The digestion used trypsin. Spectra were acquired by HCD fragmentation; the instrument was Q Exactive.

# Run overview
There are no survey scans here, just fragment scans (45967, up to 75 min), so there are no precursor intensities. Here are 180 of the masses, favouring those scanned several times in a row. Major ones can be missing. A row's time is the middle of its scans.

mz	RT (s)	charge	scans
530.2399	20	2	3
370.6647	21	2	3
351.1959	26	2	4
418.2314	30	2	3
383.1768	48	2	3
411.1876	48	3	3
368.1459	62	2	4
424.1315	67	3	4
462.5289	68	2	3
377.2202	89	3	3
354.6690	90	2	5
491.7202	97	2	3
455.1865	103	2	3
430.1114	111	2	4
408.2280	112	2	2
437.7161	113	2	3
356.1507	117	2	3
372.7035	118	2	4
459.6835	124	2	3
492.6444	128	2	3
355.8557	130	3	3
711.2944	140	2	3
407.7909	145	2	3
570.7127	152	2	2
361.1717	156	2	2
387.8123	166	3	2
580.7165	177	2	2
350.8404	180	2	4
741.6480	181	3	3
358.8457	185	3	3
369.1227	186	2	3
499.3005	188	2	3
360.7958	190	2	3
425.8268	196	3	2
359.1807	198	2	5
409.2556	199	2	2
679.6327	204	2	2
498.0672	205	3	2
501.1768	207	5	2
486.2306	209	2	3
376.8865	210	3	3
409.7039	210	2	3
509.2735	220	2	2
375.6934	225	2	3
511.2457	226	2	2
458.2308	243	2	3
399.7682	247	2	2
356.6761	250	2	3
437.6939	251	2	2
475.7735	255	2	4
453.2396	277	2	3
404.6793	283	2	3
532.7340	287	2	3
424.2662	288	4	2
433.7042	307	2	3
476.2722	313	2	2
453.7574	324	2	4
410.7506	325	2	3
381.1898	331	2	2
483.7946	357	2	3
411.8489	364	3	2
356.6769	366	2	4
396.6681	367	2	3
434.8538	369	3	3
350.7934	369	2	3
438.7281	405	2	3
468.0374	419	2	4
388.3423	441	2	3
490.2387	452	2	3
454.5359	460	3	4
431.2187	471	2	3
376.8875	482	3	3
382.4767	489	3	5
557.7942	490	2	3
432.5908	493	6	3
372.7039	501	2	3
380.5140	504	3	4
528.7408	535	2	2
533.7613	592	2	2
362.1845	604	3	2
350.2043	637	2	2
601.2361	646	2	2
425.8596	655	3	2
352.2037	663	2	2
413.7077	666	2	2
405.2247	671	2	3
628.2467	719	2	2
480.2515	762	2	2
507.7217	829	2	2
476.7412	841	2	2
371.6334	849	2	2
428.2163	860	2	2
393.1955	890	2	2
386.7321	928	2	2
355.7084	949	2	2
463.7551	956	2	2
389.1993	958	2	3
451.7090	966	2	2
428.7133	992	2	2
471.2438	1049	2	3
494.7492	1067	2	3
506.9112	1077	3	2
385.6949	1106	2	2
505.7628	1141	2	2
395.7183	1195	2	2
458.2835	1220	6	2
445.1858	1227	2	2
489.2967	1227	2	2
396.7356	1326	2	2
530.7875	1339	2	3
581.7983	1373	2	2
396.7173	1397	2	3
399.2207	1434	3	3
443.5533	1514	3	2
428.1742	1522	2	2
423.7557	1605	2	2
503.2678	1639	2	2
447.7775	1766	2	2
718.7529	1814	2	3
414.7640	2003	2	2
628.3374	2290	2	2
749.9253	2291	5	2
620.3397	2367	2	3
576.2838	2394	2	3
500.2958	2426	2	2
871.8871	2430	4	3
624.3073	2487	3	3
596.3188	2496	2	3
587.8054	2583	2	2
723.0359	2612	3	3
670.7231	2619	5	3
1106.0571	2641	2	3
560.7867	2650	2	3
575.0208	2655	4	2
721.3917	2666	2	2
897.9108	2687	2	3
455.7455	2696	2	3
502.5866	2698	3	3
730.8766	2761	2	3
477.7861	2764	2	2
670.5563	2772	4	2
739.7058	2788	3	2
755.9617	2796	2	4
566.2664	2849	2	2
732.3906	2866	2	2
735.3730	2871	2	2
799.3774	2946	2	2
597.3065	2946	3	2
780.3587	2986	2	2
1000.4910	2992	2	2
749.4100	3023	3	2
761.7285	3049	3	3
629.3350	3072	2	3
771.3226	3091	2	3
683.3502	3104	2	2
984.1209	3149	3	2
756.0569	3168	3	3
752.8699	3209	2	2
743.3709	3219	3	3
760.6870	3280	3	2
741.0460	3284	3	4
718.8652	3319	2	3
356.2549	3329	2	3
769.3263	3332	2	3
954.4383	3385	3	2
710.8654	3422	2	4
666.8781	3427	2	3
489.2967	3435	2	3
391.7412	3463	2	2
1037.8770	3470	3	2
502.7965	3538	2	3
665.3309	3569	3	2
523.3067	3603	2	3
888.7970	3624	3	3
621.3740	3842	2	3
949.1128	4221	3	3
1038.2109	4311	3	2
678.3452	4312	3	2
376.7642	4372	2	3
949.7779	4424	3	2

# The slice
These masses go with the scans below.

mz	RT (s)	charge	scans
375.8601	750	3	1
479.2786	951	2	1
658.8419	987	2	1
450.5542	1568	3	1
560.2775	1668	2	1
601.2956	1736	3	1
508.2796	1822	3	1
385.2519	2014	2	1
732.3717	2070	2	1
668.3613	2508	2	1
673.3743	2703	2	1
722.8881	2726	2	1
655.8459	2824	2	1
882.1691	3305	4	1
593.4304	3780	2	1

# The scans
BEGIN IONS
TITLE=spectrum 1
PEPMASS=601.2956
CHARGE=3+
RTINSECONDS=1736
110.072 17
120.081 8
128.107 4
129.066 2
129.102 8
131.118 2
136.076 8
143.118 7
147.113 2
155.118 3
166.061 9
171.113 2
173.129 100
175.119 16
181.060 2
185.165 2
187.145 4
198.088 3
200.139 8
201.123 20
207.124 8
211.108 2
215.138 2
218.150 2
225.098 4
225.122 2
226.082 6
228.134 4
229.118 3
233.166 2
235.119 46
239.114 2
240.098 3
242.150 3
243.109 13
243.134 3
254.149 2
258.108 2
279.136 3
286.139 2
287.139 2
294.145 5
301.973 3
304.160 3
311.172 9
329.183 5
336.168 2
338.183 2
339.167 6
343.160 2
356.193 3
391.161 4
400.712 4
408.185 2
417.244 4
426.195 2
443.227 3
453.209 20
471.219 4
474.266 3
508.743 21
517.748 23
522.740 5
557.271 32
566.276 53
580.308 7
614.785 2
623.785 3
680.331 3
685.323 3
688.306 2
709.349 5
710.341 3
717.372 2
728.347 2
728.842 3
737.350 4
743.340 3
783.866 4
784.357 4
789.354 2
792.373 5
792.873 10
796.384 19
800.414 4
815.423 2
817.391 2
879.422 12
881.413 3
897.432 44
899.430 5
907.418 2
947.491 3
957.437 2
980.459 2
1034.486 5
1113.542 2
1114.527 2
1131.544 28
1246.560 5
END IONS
Peptide call: SLQNIDPHTSEYIER, 99%
Peak assignments: 110.072 is imm H, 136.076 is imm Y, 173.129 is a2, 175.119 is y1, 200.139 is internal NI-CO, 201.123 is b2, 207.124 is internal PH-CO, 215.138 is internal IE-CO, 225.122 is internal IE-H2O, 228.134 is internal NI, 229.118 is internal ID, 235.119 is internal PH, 239.114 is internal HT, 242.150 is internal LQ, 243.109 is internal QN, 243.134 is internal IE, 287.139 is y2-NH3, 304.160 is y2, 311.172 is b3-H2O, 329.183 is b3, 336.168 is internal PHT, 343.160 is internal NID, 356.193 is internal LQN, 417.244 is y3, 426.195 is b4-NH3, 443.227 is b4, 471.219 is internal QNID, 508.743 is y8-H2O^2+, 517.748 is y8^2+, 557.271 is y9-H2O^2+, 566.276 is y9^2+, 580.308 is y4, 614.785 is y10-H2O^2+, 623.785 is y10^2+, 680.331 is y11^2+, 709.349 is y5, 728.347 is y12-H2O^2+, 728.842 is y12-NH3^2+, 737.350 is y12^2+, 792.373 is y13-H2O^2+, 792.873 is y13-NH3^2+, 796.384 is y6, 879.422 is y7-H2O, 897.432 is y7, 1034.486 is y8, 1113.542 is y9-H2O, 1114.527 is y9-NH3, 1131.544 is y9, 1246.560 is y10

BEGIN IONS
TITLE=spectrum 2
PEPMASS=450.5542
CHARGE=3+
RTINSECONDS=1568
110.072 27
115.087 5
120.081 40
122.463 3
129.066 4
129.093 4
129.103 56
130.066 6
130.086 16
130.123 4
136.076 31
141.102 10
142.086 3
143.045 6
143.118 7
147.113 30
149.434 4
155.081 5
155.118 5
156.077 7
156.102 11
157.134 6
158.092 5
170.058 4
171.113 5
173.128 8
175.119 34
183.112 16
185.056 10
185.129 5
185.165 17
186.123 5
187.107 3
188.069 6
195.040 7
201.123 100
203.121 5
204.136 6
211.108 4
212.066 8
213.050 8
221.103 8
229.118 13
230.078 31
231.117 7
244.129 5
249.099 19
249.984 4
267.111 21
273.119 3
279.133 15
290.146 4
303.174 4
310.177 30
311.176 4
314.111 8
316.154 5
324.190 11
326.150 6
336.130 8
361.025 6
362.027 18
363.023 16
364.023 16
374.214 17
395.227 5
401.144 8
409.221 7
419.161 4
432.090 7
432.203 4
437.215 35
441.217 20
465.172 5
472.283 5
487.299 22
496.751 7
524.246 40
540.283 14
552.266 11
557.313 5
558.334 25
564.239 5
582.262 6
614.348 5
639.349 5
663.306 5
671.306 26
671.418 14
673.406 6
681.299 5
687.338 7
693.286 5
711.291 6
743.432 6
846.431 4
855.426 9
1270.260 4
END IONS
Peptide call: DIEHSEVVMYK, 99%
Peak assignments: 110.072 is imm H, 129.103 is y1-H2O, 130.086 is y1-NH3, 136.076 is imm Y, 147.113 is y1, 201.123 is a2, 211.108 is b2-H2O, 229.118 is b2, 310.177 is y2, 441.217 is y3, 496.751 is y8^2+, 540.283 is y4, 552.266 is y9-H2O^2+, 564.239 is b5-H2O, 582.262 is b5, 639.349 is y5, 693.286 is b6-H2O, 711.291 is b6, 855.426 is y7

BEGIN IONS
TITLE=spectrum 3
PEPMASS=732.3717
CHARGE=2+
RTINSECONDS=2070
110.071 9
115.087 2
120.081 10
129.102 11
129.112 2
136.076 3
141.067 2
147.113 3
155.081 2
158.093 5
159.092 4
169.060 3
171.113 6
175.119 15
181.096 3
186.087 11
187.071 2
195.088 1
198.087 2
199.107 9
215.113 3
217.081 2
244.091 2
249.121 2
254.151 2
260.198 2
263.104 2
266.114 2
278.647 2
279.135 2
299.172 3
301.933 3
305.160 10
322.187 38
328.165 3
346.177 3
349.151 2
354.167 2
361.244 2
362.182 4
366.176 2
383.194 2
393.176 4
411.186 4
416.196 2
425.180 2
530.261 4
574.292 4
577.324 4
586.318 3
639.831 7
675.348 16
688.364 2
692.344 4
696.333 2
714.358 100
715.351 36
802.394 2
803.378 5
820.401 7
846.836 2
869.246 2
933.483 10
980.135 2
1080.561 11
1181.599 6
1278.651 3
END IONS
Peptide call: ANPTFLQDSETIK, 99%
Peak assignments: 120.081 is imm F, 129.102 is y1-H2O, 147.113 is y1, 158.093 is a2, 169.060 is b2-NH3, 186.087 is b2, 260.198 is y2, 266.114 is b3-NH3, 328.165 is internal PTF-H2O, 346.177 is internal PTF, 361.244 is y3, 366.176 is b4-H2O, 577.324 is y5, 639.831 is y11^2+, 692.344 is y6, 802.394 is y7-H2O, 803.378 is y7-NH3, 820.401 is y7, 933.483 is y8, 1080.561 is y9, 1181.599 is y10, 1278.651 is y11

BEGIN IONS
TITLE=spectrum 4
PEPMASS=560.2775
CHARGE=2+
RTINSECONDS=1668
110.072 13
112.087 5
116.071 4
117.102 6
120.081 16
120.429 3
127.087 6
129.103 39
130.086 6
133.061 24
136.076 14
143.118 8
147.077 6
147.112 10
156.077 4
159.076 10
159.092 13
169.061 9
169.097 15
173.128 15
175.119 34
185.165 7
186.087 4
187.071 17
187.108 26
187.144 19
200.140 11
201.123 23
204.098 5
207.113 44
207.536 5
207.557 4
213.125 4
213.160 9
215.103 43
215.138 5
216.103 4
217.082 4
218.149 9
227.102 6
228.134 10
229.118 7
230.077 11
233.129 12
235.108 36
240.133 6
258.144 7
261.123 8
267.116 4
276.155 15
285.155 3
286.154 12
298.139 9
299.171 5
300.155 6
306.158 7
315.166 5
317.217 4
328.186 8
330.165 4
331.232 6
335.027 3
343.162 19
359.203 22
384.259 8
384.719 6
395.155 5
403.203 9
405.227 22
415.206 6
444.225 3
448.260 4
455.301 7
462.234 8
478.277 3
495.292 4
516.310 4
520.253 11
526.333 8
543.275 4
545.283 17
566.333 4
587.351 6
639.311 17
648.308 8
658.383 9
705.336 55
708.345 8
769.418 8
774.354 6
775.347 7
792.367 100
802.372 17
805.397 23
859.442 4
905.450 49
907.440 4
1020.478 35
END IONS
Peptide call: VDLSGQDVMR, 99%
Peak assignments: 112.087 is imm R-NH3, 175.119 is y1, 187.108 is a2, 215.103 is b2, 240.133 is internal LSG-H2O, 258.144 is internal LSG, 306.158 is y2, 328.186 is b3, 343.162 is internal QDV, 405.227 is y3, 444.225 is y8-H2O^2+, 520.253 is y4, 648.308 is y5, 705.336 is y6, 774.354 is y7-H2O, 775.347 is y7-NH3, 792.367 is y7, 905.450 is y8, 1020.478 is y9

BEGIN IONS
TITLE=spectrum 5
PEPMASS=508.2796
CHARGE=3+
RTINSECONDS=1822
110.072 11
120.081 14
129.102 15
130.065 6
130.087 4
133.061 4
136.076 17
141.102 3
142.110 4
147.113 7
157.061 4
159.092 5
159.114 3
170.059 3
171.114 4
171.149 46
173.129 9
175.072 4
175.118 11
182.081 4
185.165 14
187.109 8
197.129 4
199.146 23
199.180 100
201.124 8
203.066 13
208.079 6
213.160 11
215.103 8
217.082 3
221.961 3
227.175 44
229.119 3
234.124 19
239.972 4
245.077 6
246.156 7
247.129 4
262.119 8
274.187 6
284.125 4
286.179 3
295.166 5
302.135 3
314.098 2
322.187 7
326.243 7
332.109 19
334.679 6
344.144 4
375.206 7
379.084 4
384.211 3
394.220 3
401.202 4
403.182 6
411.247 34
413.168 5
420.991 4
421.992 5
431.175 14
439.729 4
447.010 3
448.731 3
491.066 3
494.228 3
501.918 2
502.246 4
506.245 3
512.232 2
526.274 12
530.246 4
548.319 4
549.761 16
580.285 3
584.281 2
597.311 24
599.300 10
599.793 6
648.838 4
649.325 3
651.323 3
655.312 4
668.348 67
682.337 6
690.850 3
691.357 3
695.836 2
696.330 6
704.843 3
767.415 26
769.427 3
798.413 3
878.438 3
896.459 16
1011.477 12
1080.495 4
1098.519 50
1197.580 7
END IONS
Peptide call: IIVVSDEVAADHVR, 99%
Peak assignments: 110.072 is imm H, 159.114 is internal VS-CO, 171.114 is internal VA, 175.072 is internal SD-CO, 175.118 is y1, 185.165 is internal IV-CO, 187.109 is internal VS, 199.180 is a2, 201.124 is internal EV-CO, 203.066 is internal SD, 213.160 is internal IV, 217.082 is internal DE-CO, 227.175 is b2, 229.119 is internal EV, 245.077 is internal DE, 274.187 is y2, 284.125 is internal VSD-H2O, 302.135 is internal VSD, 314.098 is internal SDE-H2O, 326.243 is b3, 332.109 is internal SDE, 334.679 is y6^2+, 344.144 is internal DEV, 375.206 is y7-H2O^2+, 384.211 is y7^2+, 394.220 is y3-NH3, 401.202 is internal VVSD, 411.247 is y3, 431.175 is internal VSDE, 439.729 is y8-H2O^2+, 448.731 is y8^2+, 506.245 is y9^2+, 526.274 is y4, 549.761 is y10^2+, 580.285 is y5-NH3, 597.311 is y5, 599.300 is y11^2+, 648.838 is y12^2+, 651.323 is y6-NH3, 668.348 is y6, 767.415 is y7, 896.459 is y8, 1011.477 is y9, 1080.495 is y10-H2O, 1098.519 is y10, 1197.580 is y11

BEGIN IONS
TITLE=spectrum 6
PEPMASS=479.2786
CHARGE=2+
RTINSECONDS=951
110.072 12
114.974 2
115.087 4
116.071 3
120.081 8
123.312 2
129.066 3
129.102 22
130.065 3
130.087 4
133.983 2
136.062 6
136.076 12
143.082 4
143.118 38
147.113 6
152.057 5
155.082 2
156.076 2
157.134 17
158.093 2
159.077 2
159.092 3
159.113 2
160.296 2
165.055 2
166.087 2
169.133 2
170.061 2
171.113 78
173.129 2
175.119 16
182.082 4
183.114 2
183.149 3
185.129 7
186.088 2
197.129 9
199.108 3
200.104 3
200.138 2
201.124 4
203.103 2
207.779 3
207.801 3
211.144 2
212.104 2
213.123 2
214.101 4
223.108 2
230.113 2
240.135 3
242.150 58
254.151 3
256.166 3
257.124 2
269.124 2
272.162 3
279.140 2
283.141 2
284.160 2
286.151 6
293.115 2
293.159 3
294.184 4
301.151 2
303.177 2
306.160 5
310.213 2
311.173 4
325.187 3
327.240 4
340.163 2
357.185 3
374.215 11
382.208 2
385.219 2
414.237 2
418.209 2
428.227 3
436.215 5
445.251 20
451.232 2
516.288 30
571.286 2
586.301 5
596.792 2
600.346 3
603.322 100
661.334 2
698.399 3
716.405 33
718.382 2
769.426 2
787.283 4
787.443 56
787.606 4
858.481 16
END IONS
Peptide call: VAALSAAAQR, 99%
Peak assignments: 115.087 is internal AA-CO, 143.082 is internal AA, 143.118 is a2, 157.134 is internal AL-CO, 158.093 is y1-NH3, 159.077 is internal SA, 171.113 is b2, 173.129 is internal LS-CO, 175.119 is y1, 183.114 is internal LS-H2O, 185.129 is internal AL, 200.104 is internal AQ, 201.124 is internal LS, 212.104 is internal SAA-H2O, 230.113 is internal SAA, 242.150 is b3, 254.151 is internal ALS-H2O, 256.166 is internal AAL, 272.162 is internal ALS, 286.151 is y2-NH3, 293.159 is y6-H2O^2+, 301.151 is internal SAAA, 303.177 is y2, 357.185 is y3-NH3, 374.215 is y3, 385.219 is y8-H2O^2+, 428.227 is y4-NH3, 445.251 is y4, 516.288 is y5, 603.322 is y6, 698.399 is y7-H2O, 716.405 is y7, 769.426 is y8-H2O, 787.443 is y8, 858.481 is y9

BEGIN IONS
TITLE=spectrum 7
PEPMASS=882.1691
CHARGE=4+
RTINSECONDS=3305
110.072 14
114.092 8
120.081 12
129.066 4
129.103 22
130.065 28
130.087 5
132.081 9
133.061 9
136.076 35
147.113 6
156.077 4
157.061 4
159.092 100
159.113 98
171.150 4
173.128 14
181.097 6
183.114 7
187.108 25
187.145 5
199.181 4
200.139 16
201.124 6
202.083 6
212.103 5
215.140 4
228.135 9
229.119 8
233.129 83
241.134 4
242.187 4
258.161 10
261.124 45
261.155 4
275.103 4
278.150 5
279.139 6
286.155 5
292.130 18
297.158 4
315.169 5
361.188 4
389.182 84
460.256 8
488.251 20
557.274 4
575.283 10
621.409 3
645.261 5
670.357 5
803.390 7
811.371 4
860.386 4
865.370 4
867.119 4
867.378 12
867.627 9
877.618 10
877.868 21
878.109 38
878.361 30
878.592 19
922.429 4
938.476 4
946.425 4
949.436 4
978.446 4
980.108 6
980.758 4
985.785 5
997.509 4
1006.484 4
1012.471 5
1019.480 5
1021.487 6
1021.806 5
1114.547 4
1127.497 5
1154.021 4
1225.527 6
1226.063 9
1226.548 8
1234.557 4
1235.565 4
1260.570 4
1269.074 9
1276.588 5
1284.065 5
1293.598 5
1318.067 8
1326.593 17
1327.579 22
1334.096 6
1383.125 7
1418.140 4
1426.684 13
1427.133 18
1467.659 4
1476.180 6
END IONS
Peptide call: unidentified

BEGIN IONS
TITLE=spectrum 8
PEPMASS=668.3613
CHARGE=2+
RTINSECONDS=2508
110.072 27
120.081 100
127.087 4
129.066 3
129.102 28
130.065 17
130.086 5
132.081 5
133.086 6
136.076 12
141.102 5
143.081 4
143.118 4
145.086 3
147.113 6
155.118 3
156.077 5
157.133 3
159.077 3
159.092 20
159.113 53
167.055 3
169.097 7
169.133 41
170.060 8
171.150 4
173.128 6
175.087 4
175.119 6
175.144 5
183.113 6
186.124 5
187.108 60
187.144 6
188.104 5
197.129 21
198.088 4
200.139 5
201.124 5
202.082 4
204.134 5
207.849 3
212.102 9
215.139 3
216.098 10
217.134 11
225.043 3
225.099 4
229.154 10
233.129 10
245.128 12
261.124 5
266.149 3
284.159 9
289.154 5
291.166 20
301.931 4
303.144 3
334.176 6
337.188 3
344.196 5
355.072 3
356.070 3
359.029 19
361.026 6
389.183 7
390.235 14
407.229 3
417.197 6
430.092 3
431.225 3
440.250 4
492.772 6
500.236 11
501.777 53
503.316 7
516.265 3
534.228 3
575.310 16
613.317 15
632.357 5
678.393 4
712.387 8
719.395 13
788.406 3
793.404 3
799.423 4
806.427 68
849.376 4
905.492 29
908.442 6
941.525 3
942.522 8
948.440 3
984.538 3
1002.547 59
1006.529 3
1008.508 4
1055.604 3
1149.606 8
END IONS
Peptide call: SVFPVSSEIVSGK, 99%
Peak assignments: 120.081 is imm F, 129.102 is y1-H2O, 130.086 is y1-NH3, 147.113 is y1, 159.113 is a2, 169.097 is b2-H2O, 169.133 is internal PV-CO, 186.124 is y2-H2O, 187.108 is b2, 197.129 is internal PV, 204.134 is y2, 217.134 is internal FP-CO, 245.128 is internal FP, 266.149 is internal PVS-H2O, 284.159 is internal PVS, 291.166 is y3, 334.176 is b3, 344.196 is internal VFP, 390.235 is y4, 417.197 is internal SSEI, 431.225 is b4, 492.772 is y10-H2O^2+, 500.236 is internal PVSSE, 501.777 is y10^2+, 503.316 is y5, 575.310 is y11^2+, 613.317 is internal PVSSEI, 632.357 is y6, 719.395 is y7, 806.427 is y8, 905.492 is y9, 984.538 is y10-H2O, 1002.547 is y10, 1149.606 is y11

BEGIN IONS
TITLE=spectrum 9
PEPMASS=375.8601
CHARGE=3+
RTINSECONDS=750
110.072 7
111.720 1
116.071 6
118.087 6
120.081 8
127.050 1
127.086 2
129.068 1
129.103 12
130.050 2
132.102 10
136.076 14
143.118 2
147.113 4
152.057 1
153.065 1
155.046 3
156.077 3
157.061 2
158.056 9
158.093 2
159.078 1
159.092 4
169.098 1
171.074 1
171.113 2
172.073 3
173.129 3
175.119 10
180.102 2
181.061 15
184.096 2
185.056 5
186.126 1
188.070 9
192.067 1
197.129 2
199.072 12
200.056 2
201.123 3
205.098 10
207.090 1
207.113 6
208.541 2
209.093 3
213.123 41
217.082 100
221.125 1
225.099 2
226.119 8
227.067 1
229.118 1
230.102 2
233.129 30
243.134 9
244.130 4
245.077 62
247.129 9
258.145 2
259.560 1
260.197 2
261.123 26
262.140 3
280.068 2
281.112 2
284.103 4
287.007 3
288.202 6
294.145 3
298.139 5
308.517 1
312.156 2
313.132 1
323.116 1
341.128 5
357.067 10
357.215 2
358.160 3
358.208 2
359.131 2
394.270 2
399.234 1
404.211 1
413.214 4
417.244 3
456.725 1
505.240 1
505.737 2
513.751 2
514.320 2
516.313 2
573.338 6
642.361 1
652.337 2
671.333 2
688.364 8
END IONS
Peptide call: VNSHN[Deamidated]GVELR, 90%
Peak assignments: 110.072 is imm H, 158.093 is y1-NH3, 175.119 is y1, 186.126 is a2, 288.202 is y2, 399.234 is y3-H2O, 404.211 is y7-H2O^2+, 413.214 is y7^2+, 417.244 is y3, 456.725 is y8^2+, 505.240 is y9-NH3^2+, 513.751 is y9^2+, 516.313 is y4, 573.338 is y5, 671.333 is y6-NH3, 688.364 is y6

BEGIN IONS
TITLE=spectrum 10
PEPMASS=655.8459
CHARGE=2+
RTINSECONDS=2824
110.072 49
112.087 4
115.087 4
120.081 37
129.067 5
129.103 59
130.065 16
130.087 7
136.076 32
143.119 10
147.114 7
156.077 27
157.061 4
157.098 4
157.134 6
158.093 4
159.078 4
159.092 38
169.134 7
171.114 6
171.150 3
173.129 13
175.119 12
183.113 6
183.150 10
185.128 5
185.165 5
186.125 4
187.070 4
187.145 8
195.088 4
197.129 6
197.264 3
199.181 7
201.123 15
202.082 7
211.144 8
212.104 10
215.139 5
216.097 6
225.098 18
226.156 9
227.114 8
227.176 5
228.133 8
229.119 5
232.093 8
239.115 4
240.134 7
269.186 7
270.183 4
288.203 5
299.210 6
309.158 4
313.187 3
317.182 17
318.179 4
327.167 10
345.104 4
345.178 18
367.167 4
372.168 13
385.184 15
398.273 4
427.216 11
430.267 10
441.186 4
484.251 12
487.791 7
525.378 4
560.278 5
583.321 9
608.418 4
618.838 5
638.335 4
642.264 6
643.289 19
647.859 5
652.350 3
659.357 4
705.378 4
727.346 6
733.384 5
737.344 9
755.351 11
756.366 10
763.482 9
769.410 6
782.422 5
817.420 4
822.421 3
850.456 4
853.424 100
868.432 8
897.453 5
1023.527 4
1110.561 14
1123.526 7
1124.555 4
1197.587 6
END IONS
Peptide call: unidentified

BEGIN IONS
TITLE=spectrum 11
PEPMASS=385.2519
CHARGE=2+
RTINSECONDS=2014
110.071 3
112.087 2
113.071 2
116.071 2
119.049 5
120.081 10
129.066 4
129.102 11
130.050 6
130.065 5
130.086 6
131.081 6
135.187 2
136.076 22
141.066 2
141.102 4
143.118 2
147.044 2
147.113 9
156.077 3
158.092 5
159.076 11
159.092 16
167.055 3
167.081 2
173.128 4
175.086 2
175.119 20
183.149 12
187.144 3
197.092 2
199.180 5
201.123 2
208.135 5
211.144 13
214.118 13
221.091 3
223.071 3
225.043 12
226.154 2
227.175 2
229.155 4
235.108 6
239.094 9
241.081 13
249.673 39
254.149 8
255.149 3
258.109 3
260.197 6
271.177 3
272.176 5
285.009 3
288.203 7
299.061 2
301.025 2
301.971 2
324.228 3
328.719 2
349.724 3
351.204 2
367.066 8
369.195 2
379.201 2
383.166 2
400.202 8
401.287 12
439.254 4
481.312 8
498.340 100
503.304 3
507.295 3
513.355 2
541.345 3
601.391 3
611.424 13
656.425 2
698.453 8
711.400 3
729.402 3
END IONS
Peptide call: ASLPLIR, 95%
Peak assignments: 112.087 is imm R-NH3, 131.081 is a2, 141.066 is b2-H2O, 158.092 is y1-NH3, 159.076 is b2, 173.128 is internal SL-CO, 175.119 is y1, 183.149 is internal LP-CO, 199.180 is internal LI-CO, 201.123 is internal SL, 211.144 is internal LP, 227.175 is internal LI, 249.673 is y4^2+, 254.149 is b3-H2O, 271.177 is y2-NH3, 288.203 is y2, 324.228 is internal LPL, 351.204 is b4-H2O, 401.287 is y3, 481.312 is y4-NH3, 498.340 is y4, 611.424 is y5, 698.453 is y6

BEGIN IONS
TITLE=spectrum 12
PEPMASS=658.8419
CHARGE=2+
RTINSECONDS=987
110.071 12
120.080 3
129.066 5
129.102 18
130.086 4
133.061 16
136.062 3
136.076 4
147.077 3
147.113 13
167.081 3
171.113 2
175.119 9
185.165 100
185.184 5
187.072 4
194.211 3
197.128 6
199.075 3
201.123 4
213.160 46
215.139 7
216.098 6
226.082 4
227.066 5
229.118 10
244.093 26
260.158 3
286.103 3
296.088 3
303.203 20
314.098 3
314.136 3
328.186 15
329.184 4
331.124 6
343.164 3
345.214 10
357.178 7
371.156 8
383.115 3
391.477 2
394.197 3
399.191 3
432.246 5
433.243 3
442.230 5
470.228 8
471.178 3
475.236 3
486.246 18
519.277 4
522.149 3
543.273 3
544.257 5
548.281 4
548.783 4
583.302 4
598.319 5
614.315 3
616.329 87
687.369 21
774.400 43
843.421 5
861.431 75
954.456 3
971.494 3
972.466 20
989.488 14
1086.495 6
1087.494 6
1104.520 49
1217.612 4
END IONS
Peptide call: VLDQSSAPSEGVK, 99%
Peak assignments: 129.102 is y1-H2O, 130.086 is y1-NH3, 147.113 is y1, 185.165 is a2, 187.072 is internal EG, 201.123 is internal LD-CO, 213.160 is b2, 216.098 is internal QS, 229.118 is internal LD, 244.093 is internal DQ, 303.203 is y3, 314.136 is internal PSE, 328.186 is b3, 331.124 is internal DQS, 343.164 is internal SSAP, 357.178 is internal LDQ, 371.156 is internal PSEG, 432.246 is y4, 470.228 is internal PSEGV, 486.246 is y10-H2O^2+, 519.277 is y5, 543.273 is b5, 598.319 is y6-H2O, 616.329 is y6, 687.369 is y7, 774.400 is y8, 843.421 is y9-H2O, 861.431 is y9, 972.466 is y10-NH3, 989.488 is y10, 1086.495 is y11-H2O, 1087.494 is y11-NH3, 1104.520 is y11, 1217.612 is y12

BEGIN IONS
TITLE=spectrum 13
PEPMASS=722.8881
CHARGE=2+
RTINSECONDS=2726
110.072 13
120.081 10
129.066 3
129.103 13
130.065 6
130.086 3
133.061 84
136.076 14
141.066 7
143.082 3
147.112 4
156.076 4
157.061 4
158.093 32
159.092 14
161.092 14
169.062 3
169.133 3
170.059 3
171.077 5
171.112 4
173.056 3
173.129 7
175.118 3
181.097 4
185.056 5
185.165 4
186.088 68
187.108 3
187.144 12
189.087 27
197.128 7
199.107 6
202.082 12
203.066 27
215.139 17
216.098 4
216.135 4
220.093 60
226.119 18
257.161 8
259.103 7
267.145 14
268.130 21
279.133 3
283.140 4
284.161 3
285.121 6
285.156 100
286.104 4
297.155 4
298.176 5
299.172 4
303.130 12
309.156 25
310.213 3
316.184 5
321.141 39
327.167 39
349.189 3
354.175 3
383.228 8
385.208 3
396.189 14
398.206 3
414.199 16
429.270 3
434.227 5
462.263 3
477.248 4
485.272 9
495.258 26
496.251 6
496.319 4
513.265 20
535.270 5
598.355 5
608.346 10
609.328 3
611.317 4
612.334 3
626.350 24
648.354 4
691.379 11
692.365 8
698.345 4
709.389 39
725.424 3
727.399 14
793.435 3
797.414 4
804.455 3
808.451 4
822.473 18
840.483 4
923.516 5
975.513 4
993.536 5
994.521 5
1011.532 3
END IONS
Peptide call: NAVPTQSVLTITSN, 99%
Peak assignments: 133.061 is y1, 158.093 is a2, 161.092 is internal TS-CO, 169.062 is b2-NH3, 169.133 is internal VP-CO, 171.077 is internal TS-H2O, 171.112 is internal AV, 181.097 is internal PT-H2O, 186.088 is b2, 187.108 is internal SV, 187.144 is internal LT-CO, 189.087 is internal TS, 197.128 is internal VP, 199.107 is internal PT, 202.082 is y2-H2O, 203.066 is y2-NH3, 215.139 is internal LT, 216.098 is internal QS, 220.093 is y2, 257.161 is a3, 267.145 is b3-H2O, 268.130 is b3-NH3, 285.156 is b3, 298.176 is internal VPT, 303.130 is y3-H2O, 309.156 is internal PTQ-H2O, 316.184 is internal TIT, 321.141 is y3, 327.167 is internal PTQ, 414.199 is internal PTQS, 429.270 is internal LTIT, 434.227 is y4, 513.265 is internal PTQSV, 535.270 is y5, 611.317 is b6, 626.350 is internal PTQSVL, 648.354 is y6, 698.345 is b7, 797.414 is b8, 993.536 is b10-H2O, 994.521 is b10-NH3, 1011.532 is b10

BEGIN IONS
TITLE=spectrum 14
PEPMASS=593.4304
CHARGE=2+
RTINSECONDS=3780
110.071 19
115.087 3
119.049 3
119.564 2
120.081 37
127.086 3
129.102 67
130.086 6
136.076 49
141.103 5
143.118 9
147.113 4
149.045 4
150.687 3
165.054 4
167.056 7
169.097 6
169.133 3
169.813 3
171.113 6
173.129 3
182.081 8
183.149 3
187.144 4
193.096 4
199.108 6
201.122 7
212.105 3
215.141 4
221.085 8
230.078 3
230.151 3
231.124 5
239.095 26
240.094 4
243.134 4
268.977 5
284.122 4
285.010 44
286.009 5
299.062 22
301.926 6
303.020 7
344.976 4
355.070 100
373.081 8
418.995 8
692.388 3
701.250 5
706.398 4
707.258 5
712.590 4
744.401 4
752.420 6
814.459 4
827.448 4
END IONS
Peptide call: not identified

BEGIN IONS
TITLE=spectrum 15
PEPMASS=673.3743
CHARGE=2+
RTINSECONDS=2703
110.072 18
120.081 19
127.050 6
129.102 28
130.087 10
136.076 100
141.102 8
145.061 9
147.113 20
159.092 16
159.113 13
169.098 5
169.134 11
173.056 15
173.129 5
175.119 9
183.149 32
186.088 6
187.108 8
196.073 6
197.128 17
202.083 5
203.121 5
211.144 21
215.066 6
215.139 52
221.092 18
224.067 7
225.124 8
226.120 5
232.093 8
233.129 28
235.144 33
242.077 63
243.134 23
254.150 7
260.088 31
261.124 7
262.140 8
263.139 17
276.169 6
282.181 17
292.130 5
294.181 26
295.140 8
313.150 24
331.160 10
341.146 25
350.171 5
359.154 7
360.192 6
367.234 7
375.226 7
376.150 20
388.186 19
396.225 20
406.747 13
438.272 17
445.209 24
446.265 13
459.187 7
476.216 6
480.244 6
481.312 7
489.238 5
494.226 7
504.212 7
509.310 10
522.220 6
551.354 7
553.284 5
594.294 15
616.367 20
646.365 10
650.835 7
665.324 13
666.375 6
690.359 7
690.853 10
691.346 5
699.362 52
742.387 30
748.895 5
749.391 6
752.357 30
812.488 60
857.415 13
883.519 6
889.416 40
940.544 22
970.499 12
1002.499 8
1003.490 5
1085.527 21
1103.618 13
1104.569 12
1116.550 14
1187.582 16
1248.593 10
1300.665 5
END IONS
Peptide call: ELYGAPVGLAIDK, 99%
Peak assignments: 129.102 is y1-H2O, 130.087 is y1-NH3, 136.076 is imm Y, 147.113 is y1, 215.139 is a2, 225.124 is b2-H2O, 226.120 is internal GAP, 243.134 is b2, 254.150 is internal PVG, 262.140 is y2, 292.130 is internal YGA, 367.234 is internal PVGL, 375.226 is y3, 388.186 is b3-H2O, 406.747 is y8^2+, 438.272 is internal PVGLA, 445.209 is b4-H2O, 446.265 is y4, 551.354 is internal PVGLAI, 616.367 is y6, 812.488 is y8, 883.519 is y9, 940.544 is y10, 1103.618 is y11

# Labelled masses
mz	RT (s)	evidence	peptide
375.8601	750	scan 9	VNSHN[Deamidated]GVELR
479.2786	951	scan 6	VAALSAAAQR
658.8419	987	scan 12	VLDQSSAPSEGVK
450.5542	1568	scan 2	DIEHSEVVMYK
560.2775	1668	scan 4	VDLSGQDVMR
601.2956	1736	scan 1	SLQNIDPHTSEYIER
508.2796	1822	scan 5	IIVVSDEVAADHVR
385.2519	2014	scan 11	ASLPLIR
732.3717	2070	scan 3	ANPTFLQDSETIK
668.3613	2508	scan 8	SVFPVSSEIVSGK
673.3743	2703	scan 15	ELYGAPVGLAIDK
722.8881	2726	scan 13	NAVPTQSVLTITSN
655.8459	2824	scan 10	no label
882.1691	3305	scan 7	no label
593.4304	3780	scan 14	no label